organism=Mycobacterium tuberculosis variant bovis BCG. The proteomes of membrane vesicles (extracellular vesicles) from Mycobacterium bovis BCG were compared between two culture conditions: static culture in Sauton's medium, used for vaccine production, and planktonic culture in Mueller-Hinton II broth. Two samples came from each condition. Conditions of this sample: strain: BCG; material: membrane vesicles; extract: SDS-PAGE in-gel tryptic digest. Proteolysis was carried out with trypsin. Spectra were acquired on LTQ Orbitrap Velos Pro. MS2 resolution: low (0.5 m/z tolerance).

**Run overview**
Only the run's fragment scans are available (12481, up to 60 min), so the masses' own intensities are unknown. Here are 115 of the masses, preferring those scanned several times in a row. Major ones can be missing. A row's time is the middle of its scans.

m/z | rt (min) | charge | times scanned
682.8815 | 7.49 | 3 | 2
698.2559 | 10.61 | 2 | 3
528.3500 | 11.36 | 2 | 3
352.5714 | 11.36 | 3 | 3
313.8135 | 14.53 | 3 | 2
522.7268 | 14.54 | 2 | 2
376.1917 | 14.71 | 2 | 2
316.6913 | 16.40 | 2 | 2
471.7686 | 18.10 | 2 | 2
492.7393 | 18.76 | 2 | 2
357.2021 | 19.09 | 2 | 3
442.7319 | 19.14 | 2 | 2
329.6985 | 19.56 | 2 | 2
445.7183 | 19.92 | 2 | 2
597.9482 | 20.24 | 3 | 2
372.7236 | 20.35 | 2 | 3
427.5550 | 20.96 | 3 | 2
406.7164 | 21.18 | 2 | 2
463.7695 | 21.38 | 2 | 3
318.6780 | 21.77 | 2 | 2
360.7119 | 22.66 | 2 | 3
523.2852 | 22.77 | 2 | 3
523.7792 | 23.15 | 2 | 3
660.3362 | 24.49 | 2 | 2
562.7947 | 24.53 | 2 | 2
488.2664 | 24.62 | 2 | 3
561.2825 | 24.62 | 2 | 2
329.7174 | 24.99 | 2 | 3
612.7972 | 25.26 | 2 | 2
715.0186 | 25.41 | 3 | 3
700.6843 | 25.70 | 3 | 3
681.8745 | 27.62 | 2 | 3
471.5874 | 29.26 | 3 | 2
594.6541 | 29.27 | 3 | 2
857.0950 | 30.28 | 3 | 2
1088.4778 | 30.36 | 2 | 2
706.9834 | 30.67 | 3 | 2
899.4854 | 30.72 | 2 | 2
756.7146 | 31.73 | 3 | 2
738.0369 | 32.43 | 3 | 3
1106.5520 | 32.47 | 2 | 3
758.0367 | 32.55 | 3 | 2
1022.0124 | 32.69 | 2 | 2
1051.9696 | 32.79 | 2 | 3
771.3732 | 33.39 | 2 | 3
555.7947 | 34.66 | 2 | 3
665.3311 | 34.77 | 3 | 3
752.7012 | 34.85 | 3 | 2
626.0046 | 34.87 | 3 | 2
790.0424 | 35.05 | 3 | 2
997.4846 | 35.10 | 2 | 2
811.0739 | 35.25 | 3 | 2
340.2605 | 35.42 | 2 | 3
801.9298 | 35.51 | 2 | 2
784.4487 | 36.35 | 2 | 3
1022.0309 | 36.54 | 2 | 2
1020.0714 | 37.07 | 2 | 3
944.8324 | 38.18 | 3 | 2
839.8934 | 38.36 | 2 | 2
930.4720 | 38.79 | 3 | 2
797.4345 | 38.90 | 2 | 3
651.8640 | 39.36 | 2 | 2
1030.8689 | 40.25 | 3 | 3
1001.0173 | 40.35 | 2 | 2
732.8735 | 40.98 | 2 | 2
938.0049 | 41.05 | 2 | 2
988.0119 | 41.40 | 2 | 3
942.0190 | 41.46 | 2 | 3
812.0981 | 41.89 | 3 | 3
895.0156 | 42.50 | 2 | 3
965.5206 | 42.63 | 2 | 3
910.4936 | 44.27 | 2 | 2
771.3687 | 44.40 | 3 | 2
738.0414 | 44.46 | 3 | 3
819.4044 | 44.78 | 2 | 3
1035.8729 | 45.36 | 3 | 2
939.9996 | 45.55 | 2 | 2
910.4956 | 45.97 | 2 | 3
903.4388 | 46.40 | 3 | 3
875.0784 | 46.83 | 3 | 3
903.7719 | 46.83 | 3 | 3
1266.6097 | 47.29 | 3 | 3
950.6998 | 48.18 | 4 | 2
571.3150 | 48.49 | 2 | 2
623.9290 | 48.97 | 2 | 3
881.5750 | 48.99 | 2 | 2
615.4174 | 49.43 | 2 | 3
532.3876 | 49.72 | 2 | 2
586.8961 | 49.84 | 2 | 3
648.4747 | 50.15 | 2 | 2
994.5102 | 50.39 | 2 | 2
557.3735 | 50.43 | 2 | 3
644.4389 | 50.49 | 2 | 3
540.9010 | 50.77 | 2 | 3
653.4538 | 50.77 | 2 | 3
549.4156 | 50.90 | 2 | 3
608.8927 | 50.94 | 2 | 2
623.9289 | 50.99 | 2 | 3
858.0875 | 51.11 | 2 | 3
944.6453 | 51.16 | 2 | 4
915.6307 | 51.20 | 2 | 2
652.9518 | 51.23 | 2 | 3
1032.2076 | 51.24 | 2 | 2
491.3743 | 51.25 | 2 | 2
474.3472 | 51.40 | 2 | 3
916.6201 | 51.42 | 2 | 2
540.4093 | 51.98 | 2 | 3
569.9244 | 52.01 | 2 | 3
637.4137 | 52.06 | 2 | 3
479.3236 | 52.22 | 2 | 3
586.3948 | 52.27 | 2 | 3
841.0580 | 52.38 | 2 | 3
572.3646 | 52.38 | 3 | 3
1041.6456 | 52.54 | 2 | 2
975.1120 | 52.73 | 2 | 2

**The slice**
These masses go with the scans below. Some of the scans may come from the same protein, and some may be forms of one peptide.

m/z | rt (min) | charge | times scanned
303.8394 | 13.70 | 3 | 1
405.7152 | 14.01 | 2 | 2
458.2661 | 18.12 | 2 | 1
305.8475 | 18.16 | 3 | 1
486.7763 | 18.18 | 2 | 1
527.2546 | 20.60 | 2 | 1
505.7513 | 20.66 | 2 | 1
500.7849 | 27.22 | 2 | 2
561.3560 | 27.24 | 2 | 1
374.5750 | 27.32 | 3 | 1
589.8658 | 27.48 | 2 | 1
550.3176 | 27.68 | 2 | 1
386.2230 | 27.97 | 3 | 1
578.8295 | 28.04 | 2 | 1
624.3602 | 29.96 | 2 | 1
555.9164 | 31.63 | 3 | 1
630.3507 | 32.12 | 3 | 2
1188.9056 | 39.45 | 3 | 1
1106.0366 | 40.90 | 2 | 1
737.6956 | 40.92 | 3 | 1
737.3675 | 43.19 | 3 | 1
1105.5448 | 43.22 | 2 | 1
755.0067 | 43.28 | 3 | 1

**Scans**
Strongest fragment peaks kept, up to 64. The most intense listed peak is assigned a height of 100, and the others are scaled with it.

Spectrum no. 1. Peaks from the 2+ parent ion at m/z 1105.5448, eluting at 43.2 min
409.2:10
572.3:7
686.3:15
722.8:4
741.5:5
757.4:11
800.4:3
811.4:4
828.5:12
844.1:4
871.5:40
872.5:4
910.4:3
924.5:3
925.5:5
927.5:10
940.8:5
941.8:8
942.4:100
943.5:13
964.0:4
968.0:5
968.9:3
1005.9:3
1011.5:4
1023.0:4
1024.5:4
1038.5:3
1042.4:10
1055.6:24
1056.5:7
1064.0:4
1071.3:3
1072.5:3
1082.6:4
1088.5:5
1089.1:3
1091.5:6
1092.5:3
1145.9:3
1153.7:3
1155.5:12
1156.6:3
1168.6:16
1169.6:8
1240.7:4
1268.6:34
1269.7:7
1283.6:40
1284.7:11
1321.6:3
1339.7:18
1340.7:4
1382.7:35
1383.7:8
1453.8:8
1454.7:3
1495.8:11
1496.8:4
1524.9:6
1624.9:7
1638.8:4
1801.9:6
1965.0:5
What it could be:
#1 WAAQEEIVDLIANANYYAR (very strong, 99%)
Protein: Putative succinate-semialdehyde dehydrogenase [NADP(+)] 2 (gabD2, P9WNX7)
Interpreted peaks:
409.2 → y3
572.3 → y4
686.3 → y5
757.4 → y6
800.4 → a7
811.4 → b7-NH3
828.5 → b7
871.5 → y7
872.5 → y7+i
910.4 → b8-NH3
924.5 → y8-H2O
927.5 → b8
942.4 → y8
943.5 → y8+i
968.0 → y17-H2O^2
1024.5 → b9-H2O
1038.5 → y9-NH3
1042.4 → b9
1055.6 → y9
1056.5 → y9+i
1155.5 → b10
1156.6 → b10+i
1168.6 → y10
1169.6 → y10+i
1240.7 → a11
1268.6 → b11
1269.7 → b11+i
1283.6 → y11
1284.7 → y11+i
1339.7 → b12
1340.7 → b12+i
1382.7 → y12
1383.7 → y12+i
1453.8 → b13
1454.7 → b13+i
1495.8 → y13
1524.9 → b14
1624.9 → y14
1638.8 → b15
1801.9 → b16
1965.0 → b17

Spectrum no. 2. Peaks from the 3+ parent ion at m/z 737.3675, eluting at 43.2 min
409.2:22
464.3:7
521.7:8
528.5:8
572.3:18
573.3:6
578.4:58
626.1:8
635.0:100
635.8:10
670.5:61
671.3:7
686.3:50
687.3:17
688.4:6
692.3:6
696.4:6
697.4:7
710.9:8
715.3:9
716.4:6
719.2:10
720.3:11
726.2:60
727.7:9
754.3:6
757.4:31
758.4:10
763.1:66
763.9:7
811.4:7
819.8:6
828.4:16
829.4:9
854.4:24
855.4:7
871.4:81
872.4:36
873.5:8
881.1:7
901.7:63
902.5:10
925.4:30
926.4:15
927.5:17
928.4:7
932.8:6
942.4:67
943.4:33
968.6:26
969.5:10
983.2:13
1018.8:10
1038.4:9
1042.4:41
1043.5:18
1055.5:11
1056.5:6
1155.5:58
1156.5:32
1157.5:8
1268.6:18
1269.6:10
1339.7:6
The same neutral mass as scan 1, in a different charge state and at about the same time. Recurring here: scan 1's b12, y3, y4, y5, y6, y7, y8 and y9.
What it could be:
#1 WAAQEEIVDLIANANYYAR (very strong, 99%)
Protein: Putative succinate-semialdehyde dehydrogenase [NADP(+)] 2 (gabD2, P9WNX7)
Interpreted peaks:
409.2 → y3
521.7 → b9^2
528.5 → y9^2
572.3 → y4
573.3 → y4+i
578.4 → b10^2
635.0 → b11^2
670.5 → b12^2
686.3 → y5
692.3 → y12^2
697.4 → b6-H2O
715.3 → b6
727.7 → b13^2
757.4 → y6
758.4 → y6+i
763.1 → b14^2
819.8 → b15^2
828.4 → b7
829.4 → b7+i
854.4 → y7-NH3
855.4 → y7-NH3+i
871.4 → y7
872.4 → y7+i
901.7 → b16^2
925.4 → y8-NH3
926.4 → y8-NH3+i
927.5 → b8
928.4 → b8+i
942.4 → y8
943.4 → y8+i
983.2 → b17^2
1018.8 → b18^2
1042.4 → b9
1043.5 → b9+i
1055.5 → y9
1056.5 → y9+i
1155.5 → b10
1156.5 → b10+i
1268.6 → b11
1269.6 → b11+i
1339.7 → b12

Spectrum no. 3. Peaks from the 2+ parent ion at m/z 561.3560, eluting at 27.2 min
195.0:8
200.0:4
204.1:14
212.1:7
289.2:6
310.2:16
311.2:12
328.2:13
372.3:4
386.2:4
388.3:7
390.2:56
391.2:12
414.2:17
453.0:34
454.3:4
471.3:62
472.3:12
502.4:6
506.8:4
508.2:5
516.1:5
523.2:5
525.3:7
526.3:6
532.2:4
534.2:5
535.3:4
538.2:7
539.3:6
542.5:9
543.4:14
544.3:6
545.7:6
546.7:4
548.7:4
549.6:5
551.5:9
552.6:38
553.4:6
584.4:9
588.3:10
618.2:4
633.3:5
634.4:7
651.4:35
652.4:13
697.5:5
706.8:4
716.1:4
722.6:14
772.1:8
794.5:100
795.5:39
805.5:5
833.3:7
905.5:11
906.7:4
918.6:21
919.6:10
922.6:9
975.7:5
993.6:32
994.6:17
What it could be:
#1 KAQPLLPGIGK (very strong, 99%)
Protein: Putative succinate-semialdehyde dehydrogenase [NADP(+)] 2 (gabD2, P9WNX7)
Interpreted peaks:
200.0 → b2
204.1 → y2
310.2 → b3-H2O
328.2 → b3
454.3 → y5-NH3
471.3 → y5
472.3 → y5+i
538.2 → b5
552.6 → prec-H2O^2
584.4 → y6
633.3 → b6-H2O
634.4 → b6-NH3
651.4 → b6
652.4 → b6+i
697.5 → y7
794.5 → y8
795.5 → y8+i
805.5 → b8
905.5 → y9-NH3
906.7 → y9-NH3+i
918.6 → b9
919.6 → b9+i
922.6 → y9
993.6 → y10
994.6 → y10+i

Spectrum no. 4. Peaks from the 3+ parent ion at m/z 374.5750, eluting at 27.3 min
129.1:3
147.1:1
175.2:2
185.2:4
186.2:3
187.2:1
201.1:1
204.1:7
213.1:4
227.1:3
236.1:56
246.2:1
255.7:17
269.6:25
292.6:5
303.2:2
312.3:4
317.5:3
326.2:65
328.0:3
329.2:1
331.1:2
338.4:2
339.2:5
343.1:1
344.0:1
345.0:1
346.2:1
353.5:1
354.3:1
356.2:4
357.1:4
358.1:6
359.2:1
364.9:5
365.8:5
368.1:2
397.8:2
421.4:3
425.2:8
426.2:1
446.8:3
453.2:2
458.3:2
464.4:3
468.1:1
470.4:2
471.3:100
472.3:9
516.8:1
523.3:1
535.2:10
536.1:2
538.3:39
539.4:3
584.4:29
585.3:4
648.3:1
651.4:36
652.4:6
Same neutral mass as scan 3, in a different charge state and at about the same time. Shared peaks include scan 3's b5, b6, y2, y5 and y6.
What it could be:
#1 KAQPLLPGIGK (very strong, 99%)
Protein: Putative succinate-semialdehyde dehydrogenase [NADP(+)] 2 (gabD2, P9WNX7)
Interpreted peaks:
129.1 → y1-H2O
204.1 → y2
213.1 → b4^2
236.1 → y5^2
269.6 → b5^2
292.6 → y6^2
326.2 → b6^2
397.8 → y8^2
425.2 → b4
426.2 → b4+i
471.3 → y5
472.3 → y5+i
538.3 → b5
539.4 → b5+i
584.4 → y6
585.3 → y6+i
651.4 → b6
652.4 → b6+i

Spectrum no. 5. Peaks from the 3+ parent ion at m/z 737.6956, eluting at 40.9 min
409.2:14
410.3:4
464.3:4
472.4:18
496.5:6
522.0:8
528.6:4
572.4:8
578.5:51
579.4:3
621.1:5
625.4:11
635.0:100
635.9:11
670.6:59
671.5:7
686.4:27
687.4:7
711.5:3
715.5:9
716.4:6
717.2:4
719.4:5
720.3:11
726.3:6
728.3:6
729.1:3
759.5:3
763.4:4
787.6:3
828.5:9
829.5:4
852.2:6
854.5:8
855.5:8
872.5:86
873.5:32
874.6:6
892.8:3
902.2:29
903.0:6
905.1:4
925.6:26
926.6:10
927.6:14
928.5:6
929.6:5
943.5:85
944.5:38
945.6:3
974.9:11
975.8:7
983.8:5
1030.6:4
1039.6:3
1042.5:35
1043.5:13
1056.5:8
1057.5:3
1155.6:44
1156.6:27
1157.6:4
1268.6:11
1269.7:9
Against scan 2, the neutral mass is about 0.98 Da heavier. Shared peaks include scan 2's b10^2, b11, b11^2, b12^2, b14^2, y3, y4 and y5.
What it could be:
#1 WAAQEEIVDLIAN(+0.98)ANYYAR (strong, 95%)
Protein: Putative succinate-semialdehyde dehydrogenase [NADP(+)] 2 (gabD2, P9WNX7)
Interpreted peaks:
409.2 → y3
410.3 → y3+i
472.4 → y8^2
522.0 → b9^2
572.4 → y4
578.5 → b10^2
635.0 → b11^2
670.6 → b12^2
686.4 → y5
687.4 → y5+i
715.5 → b6
763.4 → b14^2
828.5 → b7
829.5 → b7+i
854.5 → y7-H2O
872.5 → y7
873.5 → y7+i
902.2 → b16^2
927.6 → b8
928.5 → b8+i
943.5 → y8
944.5 → y8+i
1039.6 → y9-NH3
1042.5 → b9
1043.5 → b9+i
1056.5 → y9
1057.5 → y9+i
1155.6 → b10
1156.6 → b10+i
1268.6 → b11
1269.7 → b11+i

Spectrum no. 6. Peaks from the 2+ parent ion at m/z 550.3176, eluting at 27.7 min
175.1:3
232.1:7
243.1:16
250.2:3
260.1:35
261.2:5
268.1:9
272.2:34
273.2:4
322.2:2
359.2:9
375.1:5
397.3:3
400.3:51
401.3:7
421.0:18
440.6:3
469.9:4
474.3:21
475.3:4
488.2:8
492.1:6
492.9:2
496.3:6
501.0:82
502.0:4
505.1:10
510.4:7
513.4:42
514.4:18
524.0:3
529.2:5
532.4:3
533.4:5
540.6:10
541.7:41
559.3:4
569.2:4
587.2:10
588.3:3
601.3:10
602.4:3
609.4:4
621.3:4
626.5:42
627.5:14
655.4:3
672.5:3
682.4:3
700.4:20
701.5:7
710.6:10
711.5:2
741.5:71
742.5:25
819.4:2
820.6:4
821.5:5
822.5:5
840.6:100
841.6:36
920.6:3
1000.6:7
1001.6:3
What it could be:
#1 VC(+57.02)VDLLKPR (very strong, 99%)
Protein: Putative succinate-semialdehyde dehydrogenase [NADP(+)] 2 (gabD2, P9WNX7)
Interpreted peaks:
175.1 → y1
232.1 → a2
243.1 → b2-NH3
260.1 → b2
272.2 → y2
359.2 → b3
400.3 → y3
401.3 → y3+i
421.0 → y7^2
474.3 → b4
475.3 → b4+i
496.3 → y4-NH3
501.0 → y8^2
513.4 → y4
514.4 → y4+i
541.7 → prec-H2O^2
559.3 → a5
569.2 → b5-H2O
587.2 → b5
588.3 → b5+i
609.4 → y5-NH3
626.5 → y5
627.5 → y5+i
682.4 → b6-H2O
700.4 → b6
701.5 → b6+i
741.5 → y6
742.5 → y6+i
840.6 → y7
841.6 → y7+i
1000.6 → y8
1001.6 → y8+i

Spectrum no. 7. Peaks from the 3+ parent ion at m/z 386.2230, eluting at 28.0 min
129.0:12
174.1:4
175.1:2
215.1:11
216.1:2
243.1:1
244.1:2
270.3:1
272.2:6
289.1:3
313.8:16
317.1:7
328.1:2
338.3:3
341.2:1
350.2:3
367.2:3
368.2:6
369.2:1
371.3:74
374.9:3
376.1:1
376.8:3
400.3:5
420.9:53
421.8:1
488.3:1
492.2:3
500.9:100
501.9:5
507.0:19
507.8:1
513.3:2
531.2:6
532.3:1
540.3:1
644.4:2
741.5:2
Compared with scan 6, this peptide measures about 57.03 Da heavier. Shared peaks include that scan's y2, y3, y4, y6, y7^2 and y8^2. Moved by the same mass: that scan's b2 to 317.1, b4 to 531.2.
What it could be:
#1 (+57.02)-VC(+57.02)VDLLKPR (strong, 90%)
Protein: Putative succinate-semialdehyde dehydrogenase [NADP(+)] 2 (gabD2, P9WNX7)
Interpreted peaks:
129.0 → a1
272.2 → y2
289.1 → a2
313.8 → y5^2 or b5-H2O^2
317.1 → b2
371.3 → y6^2
400.3 → y3
420.9 → y7^2
500.9 → y8^2
513.3 → y4
531.2 → b4
532.3 → b4+i
741.5 → y6

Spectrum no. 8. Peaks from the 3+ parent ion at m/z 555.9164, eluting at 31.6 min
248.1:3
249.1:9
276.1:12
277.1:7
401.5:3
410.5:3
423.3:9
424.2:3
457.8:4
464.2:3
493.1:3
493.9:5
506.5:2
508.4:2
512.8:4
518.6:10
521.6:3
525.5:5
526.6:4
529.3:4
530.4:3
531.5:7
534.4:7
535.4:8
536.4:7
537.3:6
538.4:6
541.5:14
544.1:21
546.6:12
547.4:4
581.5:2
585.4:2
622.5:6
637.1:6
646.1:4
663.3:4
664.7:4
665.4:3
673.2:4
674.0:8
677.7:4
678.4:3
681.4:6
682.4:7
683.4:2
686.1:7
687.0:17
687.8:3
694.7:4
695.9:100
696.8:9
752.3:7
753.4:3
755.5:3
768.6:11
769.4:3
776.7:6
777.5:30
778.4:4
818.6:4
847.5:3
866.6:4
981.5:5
What it could be:
#1 IYVEKDIAEEFTR with an iron(III) ion in place of three protons (+52.911 Da); the site is not settled (strong, 90%)
Protein: Putative succinate-semialdehyde dehydrogenase [NADP(+)] 2 (gabD2, P9WNX7)
Interpreted peaks:
249.1 → a2
276.1 → y2
423.3 → y3
518.6 → y12^3
663.3 → y5-H2O
681.4 → y5
687.0 → b11-H2O^2 or y11-NH3^2
695.9 → b11^2
752.3 → y6
753.4 → y6+i

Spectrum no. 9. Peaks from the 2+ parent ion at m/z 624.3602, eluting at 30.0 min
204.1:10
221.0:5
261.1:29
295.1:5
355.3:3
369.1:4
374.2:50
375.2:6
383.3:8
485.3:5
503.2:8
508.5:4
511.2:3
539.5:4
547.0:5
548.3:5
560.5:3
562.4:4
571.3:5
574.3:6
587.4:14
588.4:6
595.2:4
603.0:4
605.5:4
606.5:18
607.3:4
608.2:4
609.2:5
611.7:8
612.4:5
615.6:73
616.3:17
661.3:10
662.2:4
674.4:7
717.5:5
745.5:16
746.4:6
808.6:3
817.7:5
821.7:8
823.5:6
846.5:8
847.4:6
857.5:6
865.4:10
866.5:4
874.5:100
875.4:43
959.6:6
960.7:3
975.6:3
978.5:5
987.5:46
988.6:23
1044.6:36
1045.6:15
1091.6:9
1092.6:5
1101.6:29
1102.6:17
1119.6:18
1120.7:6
What it could be:
#1 RLIGFSAELGGK (very strong, 99%)
Protein: Putative succinate-semialdehyde dehydrogenase [NADP(+)] 2 (gabD2, P9WNX7)
Interpreted peaks:
204.1 → y2
261.1 → y3
355.3 → a3
374.2 → y4
375.2 → y4+i
383.3 → b3
485.3 → y5-H2O
503.2 → y5
574.3 → y6
587.4 → b5
588.4 → b5+i
615.6 → prec-H2O^2
616.3 → prec-NH3^2
661.3 → y7
662.2 → y7+i
674.4 → b6
745.5 → b7
746.4 → b7+i
808.6 → y8
846.5 → a8
857.5 → b8-NH3
865.4 → y9
866.5 → y9+i
874.5 → b8
875.4 → b8+i
959.6 → a9
978.5 → y10
987.5 → b9
988.6 → b9+i
1044.6 → b10
1045.6 → b10+i
1091.6 → y11
1092.6 → y11+i
1101.6 → b11
1102.6 → b11+i

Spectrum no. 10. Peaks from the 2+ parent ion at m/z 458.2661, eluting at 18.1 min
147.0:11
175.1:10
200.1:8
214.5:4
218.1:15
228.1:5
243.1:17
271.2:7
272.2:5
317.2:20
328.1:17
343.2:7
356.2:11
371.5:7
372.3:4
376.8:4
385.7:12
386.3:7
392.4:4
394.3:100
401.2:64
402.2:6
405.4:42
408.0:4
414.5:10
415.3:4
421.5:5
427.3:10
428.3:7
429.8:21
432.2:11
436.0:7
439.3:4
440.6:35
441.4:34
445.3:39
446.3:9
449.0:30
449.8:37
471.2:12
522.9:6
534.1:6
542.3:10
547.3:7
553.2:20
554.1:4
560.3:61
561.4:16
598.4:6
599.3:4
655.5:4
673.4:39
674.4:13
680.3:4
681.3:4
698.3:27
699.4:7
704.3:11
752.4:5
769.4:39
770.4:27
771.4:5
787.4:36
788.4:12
What it could be:
#1 GANLDKVAK (very strong, 99%)
Protein: Putative succinate-semialdehyde dehydrogenase [NADP(+)] 2 (gabD2, P9WNX7)
Interpreted peaks:
147.0 → y1
200.1 → y2-H2O
218.1 → y2
243.1 → b3
317.2 → y3
328.1 → a4 or y6-H2O^2
356.2 → b4
394.3 → y7^2
429.8 → y8^2
445.3 → y4
446.3 → y4+i
449.0 → prec-H2O^2
471.2 → b5
542.3 → y5-H2O
560.3 → y5
561.4 → y5+i
599.3 → b6
673.4 → y6
674.4 → y6+i
680.3 → b7-H2O
681.3 → b7-NH3
698.3 → b7
699.4 → b7+i
752.4 → b8-NH3
769.4 → b8
787.4 → y7
788.4 → y7+i

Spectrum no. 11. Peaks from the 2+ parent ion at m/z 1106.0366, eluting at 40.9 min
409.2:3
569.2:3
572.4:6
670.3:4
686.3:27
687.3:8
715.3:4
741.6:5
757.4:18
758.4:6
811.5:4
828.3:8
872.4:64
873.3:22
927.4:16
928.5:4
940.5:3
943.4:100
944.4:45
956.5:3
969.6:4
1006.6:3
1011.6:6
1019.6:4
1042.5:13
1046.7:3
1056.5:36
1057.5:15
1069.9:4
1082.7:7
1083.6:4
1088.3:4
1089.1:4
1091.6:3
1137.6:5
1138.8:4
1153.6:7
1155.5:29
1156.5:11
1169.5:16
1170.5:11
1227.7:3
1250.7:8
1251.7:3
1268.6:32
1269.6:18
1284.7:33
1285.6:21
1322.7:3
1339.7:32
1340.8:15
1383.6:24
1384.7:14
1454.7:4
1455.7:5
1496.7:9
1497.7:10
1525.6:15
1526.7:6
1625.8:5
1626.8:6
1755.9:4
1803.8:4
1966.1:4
Same neutral mass as scan 5, at another charge and at about the same time. Shared peaks include that scan's b10, b11, y3, y4, y5, y7, y8 and y9.
What it could be:
#1 WAAQEEIVDLIAN(+0.98)ANYYAR (strong, 90%)
#2 WAAQEEIVDLIANAN(+0.98)YYAR (very weak, 5%)
Localization is not certain.
Protein: Putative succinate-semialdehyde dehydrogenase [NADP(+)] 2 (gabD2, P9WNX7)
Interpreted peaks (top candidate):
409.2 → y3
569.2 → b5-NH3
572.4 → y4
686.3 → y5
687.3 → y5+i
715.3 → b6
757.4 → y6
758.4 → y6+i
811.5 → b7-NH3
828.3 → b7
872.4 → y7
873.3 → y7+i
927.4 → b8
928.5 → b8+i
943.4 → y8
944.4 → y8+i
1042.5 → b9
1056.5 → y9
1057.5 → y9+i
1137.6 → b10-H2O
1155.5 → b10
1156.5 → b10+i
1169.5 → y10
1170.5 → y10+i
1250.7 → b11-H2O
1251.7 → b11-H2O+i
1268.6 → b11
1269.6 → b11+i
1284.7 → y11
1285.6 → y11+i
1322.7 → b12-NH3
1339.7 → b12
1340.8 → b12+i
1383.6 → y12
1384.7 → y12+i
1454.7 → b13
1455.7 → b13+i
1496.7 → y13
1497.7 → a14
1525.6 → b14
1526.7 → b14+i
1625.8 → y14
1626.8 → y14+i
1966.1 → b17

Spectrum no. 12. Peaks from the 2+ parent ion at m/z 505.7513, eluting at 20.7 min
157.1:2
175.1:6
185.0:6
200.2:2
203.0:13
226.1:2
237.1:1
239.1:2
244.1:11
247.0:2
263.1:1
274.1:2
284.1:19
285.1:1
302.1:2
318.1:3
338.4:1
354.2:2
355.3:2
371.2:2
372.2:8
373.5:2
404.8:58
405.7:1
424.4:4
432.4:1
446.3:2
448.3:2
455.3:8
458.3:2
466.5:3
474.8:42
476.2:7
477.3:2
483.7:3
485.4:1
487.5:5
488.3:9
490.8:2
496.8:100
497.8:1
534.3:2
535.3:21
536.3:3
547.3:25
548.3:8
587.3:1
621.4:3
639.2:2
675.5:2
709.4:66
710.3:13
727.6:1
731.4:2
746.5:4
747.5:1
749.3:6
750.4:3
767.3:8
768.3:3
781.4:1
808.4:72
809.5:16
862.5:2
What it could be:
#1 TTVC(+71.04)YQPK (strong, 90%)
Protein: Putative succinate-semialdehyde dehydrogenase [NADP(+)] 2 (gabD2, P9WNX7)
Interpreted peaks:
175.1 → a2
185.0 → b2-H2O
203.0 → b2
244.1 → y2
284.1 → b3-H2O
354.2 → y3-H2O
372.2 → y3
404.8 → y6^2
455.3 → y7^2
476.2 → b4
477.3 → b4+i
496.8 → prec-H2O^2
535.3 → y4
536.3 → y4+i
621.4 → b5-H2O
639.2 → b5
709.4 → y5
710.3 → y5+i
749.3 → b6-H2O
767.3 → b6
768.3 → b6+i
808.4 → y6
809.5 → y6+i

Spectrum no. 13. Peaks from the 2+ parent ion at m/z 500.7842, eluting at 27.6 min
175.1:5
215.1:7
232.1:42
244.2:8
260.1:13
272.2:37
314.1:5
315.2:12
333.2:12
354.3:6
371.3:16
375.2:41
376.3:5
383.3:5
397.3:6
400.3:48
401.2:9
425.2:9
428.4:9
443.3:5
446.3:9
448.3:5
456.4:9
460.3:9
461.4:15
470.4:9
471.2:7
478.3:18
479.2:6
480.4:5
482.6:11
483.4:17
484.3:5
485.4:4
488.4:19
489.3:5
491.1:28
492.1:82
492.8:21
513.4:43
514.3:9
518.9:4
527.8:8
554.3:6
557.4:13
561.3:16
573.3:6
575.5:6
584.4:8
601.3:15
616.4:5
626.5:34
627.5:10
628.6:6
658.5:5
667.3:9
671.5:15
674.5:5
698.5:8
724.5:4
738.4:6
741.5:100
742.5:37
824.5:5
Compared with scan 6, this peptide measures about 99.07 Da lighter. Recurring here: scan 6's y1, y2, y3, y4, y5 and y6. Moved by the same mass, divided by the ion's charge: scan 6's b3 to 260.1 (b2 here), b4 to 375.2 (b3 here), b5 to 488.4 (b4 here), b6 to 601.3 (b5 here), y7^2 to 371.3 (y6^2 here).
What it could be:
#1 C(+57.02)VDLLKPR (very strong, 99%)
Protein: Putative succinate-semialdehyde dehydrogenase [NADP(+)] 2 (gabD2, P9WNX7)
Interpreted peaks:
175.1 → y1
232.1 → a2
260.1 → b2
272.2 → y2
371.3 → y6^2
375.2 → b3
376.3 → b3+i
383.3 → y3-NH3
400.3 → y3
401.2 → y3+i
460.3 → a4
488.4 → b4
489.3 → b4+i
492.1 → prec-H2O^2
513.4 → y4
514.3 → y4+i
573.3 → a5
601.3 → b5
626.5 → y5
627.5 → y5+i
724.5 → y6-NH3
741.5 → y6
742.5 → y6+i

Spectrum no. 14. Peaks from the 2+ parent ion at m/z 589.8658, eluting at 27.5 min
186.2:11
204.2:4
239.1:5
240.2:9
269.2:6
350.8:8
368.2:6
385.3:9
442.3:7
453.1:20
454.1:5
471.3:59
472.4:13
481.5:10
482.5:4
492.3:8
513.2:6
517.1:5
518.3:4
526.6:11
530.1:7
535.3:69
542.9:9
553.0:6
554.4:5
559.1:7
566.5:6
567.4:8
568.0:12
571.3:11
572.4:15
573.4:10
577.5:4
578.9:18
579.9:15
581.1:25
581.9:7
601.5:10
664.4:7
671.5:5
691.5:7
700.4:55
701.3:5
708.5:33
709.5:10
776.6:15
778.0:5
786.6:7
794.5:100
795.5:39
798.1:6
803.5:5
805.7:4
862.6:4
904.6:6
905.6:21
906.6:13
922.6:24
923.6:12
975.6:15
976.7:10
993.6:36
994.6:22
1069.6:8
Against scan 4, this peptide measures about 57.01 Da heavier. Recurring here: that scan's y2 and y5. Shifted by that mass: that scan's b6 to 708.5.
What it could be:
#1 (+57.02)-KAQPLLPGIGK (moderate, 65%)
#2 K(+57.02)AQPLLPGIGK (very weak, 25%)
Localization is not certain.
Protein: Putative succinate-semialdehyde dehydrogenase [NADP(+)] 2 (gabD2, P9WNX7)
Interpreted peaks (top candidate):
186.2 → b1
204.2 → y2
239.1 → b2-H2O
240.2 → b2-NH3
368.2 → b3-NH3
385.3 → b3
471.3 → y5
472.4 → y5+i
567.4 → y6-NH3 or a5
577.5 → b5-H2O
581.1 → prec-H2O^2
691.5 → b6-NH3
708.5 → b6
709.5 → b6+i
776.6 → y8-H2O
794.5 → y8
795.5 → y8+i
862.6 → b8
904.6 → y9-H2O
905.6 → y9-NH3
906.6 → y9-NH3+i
922.6 → y9
923.6 → y9+i
975.6 → b9
976.7 → b9+i
993.6 → y10
994.6 → y10+i

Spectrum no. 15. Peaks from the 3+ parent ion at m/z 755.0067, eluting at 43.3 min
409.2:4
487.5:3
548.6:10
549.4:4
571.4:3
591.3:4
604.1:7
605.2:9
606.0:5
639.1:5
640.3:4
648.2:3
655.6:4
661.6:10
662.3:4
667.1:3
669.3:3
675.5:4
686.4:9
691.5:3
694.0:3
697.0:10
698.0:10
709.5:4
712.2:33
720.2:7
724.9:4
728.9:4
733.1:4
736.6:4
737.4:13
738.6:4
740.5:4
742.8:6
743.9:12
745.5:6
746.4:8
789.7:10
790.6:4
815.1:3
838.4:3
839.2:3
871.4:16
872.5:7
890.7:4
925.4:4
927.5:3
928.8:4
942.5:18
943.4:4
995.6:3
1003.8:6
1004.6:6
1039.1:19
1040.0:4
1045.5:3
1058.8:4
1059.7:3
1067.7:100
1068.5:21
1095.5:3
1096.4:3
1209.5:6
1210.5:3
What it could be:
#1 WAAQEEIVDLIANANYYAR, carrying an iron(III) ion in place of three protons (+52.911 Da) at an undetermined site (weak, 40%)
Protein: Putative succinate-semialdehyde dehydrogenase [NADP(+)] 2 (gabD2, P9WNX7), if the peptide is right
Interpreted peaks:
409.2 → y3
548.6 → b9^2
605.2 → b10^2
639.1 → b5
661.6 → b11^2
686.4 → y5
697.0 → b12^2
789.7 → b14^2
871.4 → y7
872.5 → y7+i
942.5 → y8
943.4 → y8+i
1039.1 → y18^2
1095.5 → b9

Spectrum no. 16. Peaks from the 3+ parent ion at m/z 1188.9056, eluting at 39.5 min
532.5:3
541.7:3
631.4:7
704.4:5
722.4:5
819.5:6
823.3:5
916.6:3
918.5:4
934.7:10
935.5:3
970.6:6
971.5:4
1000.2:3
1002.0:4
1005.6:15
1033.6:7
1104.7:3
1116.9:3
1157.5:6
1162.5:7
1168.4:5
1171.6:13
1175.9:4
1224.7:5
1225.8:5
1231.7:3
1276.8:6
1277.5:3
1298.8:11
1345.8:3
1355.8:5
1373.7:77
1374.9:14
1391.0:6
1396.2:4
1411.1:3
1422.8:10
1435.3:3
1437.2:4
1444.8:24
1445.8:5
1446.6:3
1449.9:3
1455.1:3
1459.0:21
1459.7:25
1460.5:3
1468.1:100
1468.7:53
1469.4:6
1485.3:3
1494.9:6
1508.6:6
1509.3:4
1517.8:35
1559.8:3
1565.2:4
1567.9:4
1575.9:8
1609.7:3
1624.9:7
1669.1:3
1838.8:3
What it could be:
#1 ALYAIVPGPGSVVGTAITDNC(+57.02)DYLM(+15.99)FTGSSATGSR (strong, 90%)
Protein: Putative succinate-semialdehyde dehydrogenase [NADP(+)] 2 (gabD2, P9WNX7)
Interpreted peaks:
532.5 → b5
631.4 → b6
704.4 → y8-H2O
722.4 → y8
970.6 → y10
971.5 → y10+i
1000.2 → y18^2
1459.0 → y29-H2O^2
1468.1 → y29^2
1485.3 → b29-H2O^2
1508.6 → y14

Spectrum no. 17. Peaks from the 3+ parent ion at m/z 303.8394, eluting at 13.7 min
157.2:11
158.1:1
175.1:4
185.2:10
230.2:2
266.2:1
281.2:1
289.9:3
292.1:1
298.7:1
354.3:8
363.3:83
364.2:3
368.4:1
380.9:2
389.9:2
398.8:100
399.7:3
What it could be:
#1 LAEHAGRR (very strong, 99%)
Protein: Putative succinate-semialdehyde dehydrogenase [NADP(+)] 2 (gabD2, P9WNX7)
Interpreted peaks:
157.2 → a2 or y1-H2O
175.1 → y1
185.2 → b2
354.3 → y6-H2O^2
363.3 → y6^2
389.9 → y7-H2O^2
398.8 → y7^2

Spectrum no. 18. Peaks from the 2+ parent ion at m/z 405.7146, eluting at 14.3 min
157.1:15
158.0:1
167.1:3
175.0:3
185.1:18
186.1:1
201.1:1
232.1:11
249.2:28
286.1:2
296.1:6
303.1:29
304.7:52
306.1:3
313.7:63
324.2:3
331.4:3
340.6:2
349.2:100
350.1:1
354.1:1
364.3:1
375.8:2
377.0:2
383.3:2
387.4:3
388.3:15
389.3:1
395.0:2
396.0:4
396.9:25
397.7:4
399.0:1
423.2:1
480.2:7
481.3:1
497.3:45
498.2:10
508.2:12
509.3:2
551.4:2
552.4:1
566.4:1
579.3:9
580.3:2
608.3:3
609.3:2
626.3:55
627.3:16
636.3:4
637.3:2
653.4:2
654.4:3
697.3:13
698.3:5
Compared with scan 17, the neutral mass is about 99.08 Da lighter. The peaks in common include that scan's b2 and y1. Moved by the same mass, divided by the ion's charge: that scan's y6^2 to 313.7 (y5^2 here), y7^2 to 349.2 (y6^2 here).
What it could be:
#1 LAEH(+57.02)AGR (strong, 90%)
Protein: Putative succinate-semialdehyde dehydrogenase [NADP(+)] 2 (gabD2, P9WNX7)
Interpreted peaks:
157.1 → a2 or y1-H2O
167.1 → b2-H2O
175.0 → y1
185.1 → b2
232.1 → y2
249.2 → y4^2
296.1 → b3-H2O
303.1 → y3
304.7 → y5-H2O^2
313.7 → y5^2
349.2 → y6^2
396.9 → prec-H2O^2
497.3 → y4
498.2 → y4+i
508.2 → b4
509.3 → b4+i
579.3 → b5
580.3 → b5+i
626.3 → y5
627.3 → y5+i
636.3 → b6
637.3 → b6+i
697.3 → y6
698.3 → y6+i

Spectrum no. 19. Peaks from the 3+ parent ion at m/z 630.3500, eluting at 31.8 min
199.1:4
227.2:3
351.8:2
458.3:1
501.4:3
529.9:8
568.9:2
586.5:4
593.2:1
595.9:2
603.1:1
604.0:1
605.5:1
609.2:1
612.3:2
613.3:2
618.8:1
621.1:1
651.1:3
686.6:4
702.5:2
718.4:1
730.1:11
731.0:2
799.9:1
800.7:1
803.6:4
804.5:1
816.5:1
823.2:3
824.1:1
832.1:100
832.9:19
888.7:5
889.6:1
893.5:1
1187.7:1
What it could be:
#1 LIGFSAELGGKNPM(+15.99)IVAR (very strong, 99%)
Protein: Putative succinate-semialdehyde dehydrogenase [NADP(+)] 2 (gabD2, P9WNX7)
Interpreted peaks:
199.1 → a2
227.2 → b2
351.8 → y6^2
501.4 → y9^2
529.9 → y10^2
586.5 → y11^2
651.1 → y12^2
686.6 → y13^2
730.1 → y14^2
832.1 → y16^2
1187.7 → b12

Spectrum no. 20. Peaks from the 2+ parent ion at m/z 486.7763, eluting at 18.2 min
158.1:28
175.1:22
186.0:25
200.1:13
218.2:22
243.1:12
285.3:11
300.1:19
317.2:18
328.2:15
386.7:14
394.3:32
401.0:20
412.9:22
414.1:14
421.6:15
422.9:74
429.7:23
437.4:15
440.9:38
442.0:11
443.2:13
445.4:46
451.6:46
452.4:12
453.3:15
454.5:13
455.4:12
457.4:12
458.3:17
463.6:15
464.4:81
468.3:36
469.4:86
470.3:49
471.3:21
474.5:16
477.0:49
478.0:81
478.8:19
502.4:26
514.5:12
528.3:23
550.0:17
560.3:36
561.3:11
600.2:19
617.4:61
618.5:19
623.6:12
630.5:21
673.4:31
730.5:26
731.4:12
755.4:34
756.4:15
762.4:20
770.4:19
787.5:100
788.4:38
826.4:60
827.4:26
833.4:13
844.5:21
What it could be:
#1 (+57.02)-GANLDKVAK (weak, 50%)
#2 GANLDK(+57.02)VAK (very weak, 10%)
Localization is not certain.
Protein: Putative succinate-semialdehyde dehydrogenase [NADP(+)] 2 (gabD2, P9WNX7), if the peptide is right
Interpreted peaks (top candidate):
158.1 → a2
186.0 → b2
218.2 → y2
300.1 → b3
317.2 → y3
394.3 → y7^2
445.4 → y4
478.0 → prec-H2O^2
528.3 → b5
560.3 → y5
561.3 → y5+i
673.4 → y6
755.4 → b7
756.4 → b7+i
770.4 → y7-NH3
787.5 → y7
788.4 → y7+i
826.4 → b8
827.4 → b8+i

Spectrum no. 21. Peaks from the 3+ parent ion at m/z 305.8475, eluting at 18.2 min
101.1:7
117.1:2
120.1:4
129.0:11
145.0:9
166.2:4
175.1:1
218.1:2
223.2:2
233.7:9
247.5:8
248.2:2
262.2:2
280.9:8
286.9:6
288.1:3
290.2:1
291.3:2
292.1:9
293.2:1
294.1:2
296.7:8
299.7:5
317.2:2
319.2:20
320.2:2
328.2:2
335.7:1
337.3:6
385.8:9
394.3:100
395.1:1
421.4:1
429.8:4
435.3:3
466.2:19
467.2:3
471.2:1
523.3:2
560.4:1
Same neutral mass as scan 10, at another charge and at about the same time. Recurring here: scan 10's y2, y3, y7^2 and y8^2.
What it could be:
#1 GANLDKVAK (very strong, 99%)
Protein: Putative succinate-semialdehyde dehydrogenase [NADP(+)] 2 (gabD2, P9WNX7)
Interpreted peaks:
101.1 → a2
129.0 → b2
218.1 → y2
280.9 → y5^2
317.2 → y3
337.3 → y6^2
394.3 → y7^2
429.8 → y8^2

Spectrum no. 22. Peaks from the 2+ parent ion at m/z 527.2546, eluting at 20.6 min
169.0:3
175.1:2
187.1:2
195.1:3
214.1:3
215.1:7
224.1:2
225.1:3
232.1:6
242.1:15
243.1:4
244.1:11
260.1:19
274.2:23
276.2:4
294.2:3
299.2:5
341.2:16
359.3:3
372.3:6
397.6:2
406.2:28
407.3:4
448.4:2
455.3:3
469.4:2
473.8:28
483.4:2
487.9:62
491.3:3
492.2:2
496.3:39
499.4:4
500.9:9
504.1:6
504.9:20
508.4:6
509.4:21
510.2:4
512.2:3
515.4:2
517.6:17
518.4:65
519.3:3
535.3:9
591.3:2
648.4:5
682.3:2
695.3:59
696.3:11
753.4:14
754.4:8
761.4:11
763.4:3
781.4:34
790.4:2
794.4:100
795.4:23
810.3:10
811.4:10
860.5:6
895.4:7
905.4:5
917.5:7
Compared with scan 12, this peptide measures about 43.01 Da heavier. Recurring here: scan 12's y2, y3 and y4. Shifted by that mass: scan 12's b5 to 682.3, b6 to 810.3.
What it could be:
#1 (+57.02)-TTVC(+57.02)YQPK (moderate, 70%)
Protein: Putative succinate-semialdehyde dehydrogenase [NADP(+)] 2 (gabD2, P9WNX7), if the peptide is right
Interpreted peaks:
232.1 → a2
242.1 → b2-H2O
244.1 → y2
260.1 → b2
341.2 → b3-H2O
359.3 → b3
372.3 → y3
518.4 → prec-H2O^2
535.3 → y4
682.3 → b5
695.3 → y5
696.3 → y5+i
794.4 → y6
795.4 → y6+i
810.3 → b6
895.4 → y7

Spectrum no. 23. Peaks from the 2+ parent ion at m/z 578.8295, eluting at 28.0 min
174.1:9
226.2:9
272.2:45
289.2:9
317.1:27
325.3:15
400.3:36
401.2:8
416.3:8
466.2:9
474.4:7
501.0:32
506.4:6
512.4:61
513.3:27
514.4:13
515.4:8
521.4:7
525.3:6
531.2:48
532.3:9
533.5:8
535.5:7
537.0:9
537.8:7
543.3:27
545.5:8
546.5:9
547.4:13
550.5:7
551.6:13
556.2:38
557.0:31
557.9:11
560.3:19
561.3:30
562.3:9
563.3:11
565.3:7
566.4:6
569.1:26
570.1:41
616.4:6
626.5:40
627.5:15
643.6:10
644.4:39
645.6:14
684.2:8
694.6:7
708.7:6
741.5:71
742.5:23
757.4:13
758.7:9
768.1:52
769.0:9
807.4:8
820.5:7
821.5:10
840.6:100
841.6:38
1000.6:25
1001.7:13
Same neutral mass as scan 7, at another charge and at about the same time. Recurring here: scan 7's b2, b4, y2, y3, y6 and y8^2.
What it could be:
#1 (+57.02)-VC(+57.02)VDLLKPR (strong, 85%)
Protein: Putative succinate-semialdehyde dehydrogenase [NADP(+)] 2 (gabD2, P9WNX7)
Interpreted peaks:
272.2 → y2
289.2 → a2
317.1 → b2
400.3 → y3
401.2 → y3+i
416.3 → b3
501.0 → y8^2
531.2 → b4
532.3 → b4+i
570.1 → prec-H2O^2
616.4 → a5
626.5 → y5
627.5 → y5+i
644.4 → b5
741.5 → y6
742.5 → y6+i
757.4 → b6
840.6 → y7
841.6 → y7+i
1000.6 → y8
1001.7 → y8+i

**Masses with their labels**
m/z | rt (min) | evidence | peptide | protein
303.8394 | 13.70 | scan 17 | LAEHAGRR | gabD2
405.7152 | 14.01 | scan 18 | LAEH(+57.02)AGR | gabD2
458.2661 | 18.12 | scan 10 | GANLDKVAK | gabD2
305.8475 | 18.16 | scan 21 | GANLDKVAK | gabD2
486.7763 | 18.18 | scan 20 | (+57.02)-GANLDKVAK (only a guess) | gabD2, if the peptide is right
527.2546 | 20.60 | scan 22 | (+57.02)-TTVC(+57.02)YQPK (uncertain) | gabD2, if the peptide is right
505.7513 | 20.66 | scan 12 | TTVC(+71.04)YQPK | gabD2
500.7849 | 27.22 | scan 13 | C(+57.02)VDLLKPR | gabD2
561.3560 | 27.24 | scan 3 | KAQPLLPGIGK | gabD2
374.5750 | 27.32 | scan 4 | KAQPLLPGIGK | gabD2
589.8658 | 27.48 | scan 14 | (+57.02)-KAQPLLPGIGK (site uncertain) | gabD2
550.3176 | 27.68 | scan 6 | VC(+57.02)VDLLKPR | gabD2
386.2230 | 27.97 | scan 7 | (+57.02)-VC(+57.02)VDLLKPR | gabD2
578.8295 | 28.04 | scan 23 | (+57.02)-VC(+57.02)VDLLKPR | gabD2
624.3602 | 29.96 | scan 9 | RLIGFSAELGGK | gabD2
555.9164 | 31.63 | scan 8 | IYVEKDIAEEFTR plus an iron(III) ion in place of three protons (+52.911 Da), site not determined | gabD2
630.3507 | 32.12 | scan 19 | LIGFSAELGGKNPM(+15.99)IVAR | gabD2
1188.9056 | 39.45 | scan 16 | ALYAIVPGPGSVVGTAITDNC(+57.02)DYLM(+15.99)FTGSSATGSR | gabD2
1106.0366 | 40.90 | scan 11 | WAAQEEIVDLIAN(+0.98)ANYYAR (site uncertain) | gabD2
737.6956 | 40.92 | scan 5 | WAAQEEIVDLIAN(+0.98)ANYYAR | gabD2
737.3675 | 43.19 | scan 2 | WAAQEEIVDLIANANYYAR | gabD2
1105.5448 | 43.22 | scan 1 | WAAQEEIVDLIANANYYAR | gabD2
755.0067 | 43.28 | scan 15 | WAAQEEIVDLIANANYYAR plus an iron(III) ion in place of three protons (+52.911 Da), site not determined (only a guess) | gabD2, if the peptide is right

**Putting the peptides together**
- Scans 1, 2, 3, 4, 5, 6, 7, 8, 9, 10, 11, 12, 13, 14, 16, 17, 18, 19, 21 and 23: 12 peptides of Putative succinate-semialdehyde dehydrogenase [NADP(+)] 2 (gabD2, P9WNX7). These scans cover residues 102-148, 205-274 and 294-306 of its 518 residues. Scans 15, 20 and 22 may belong here too.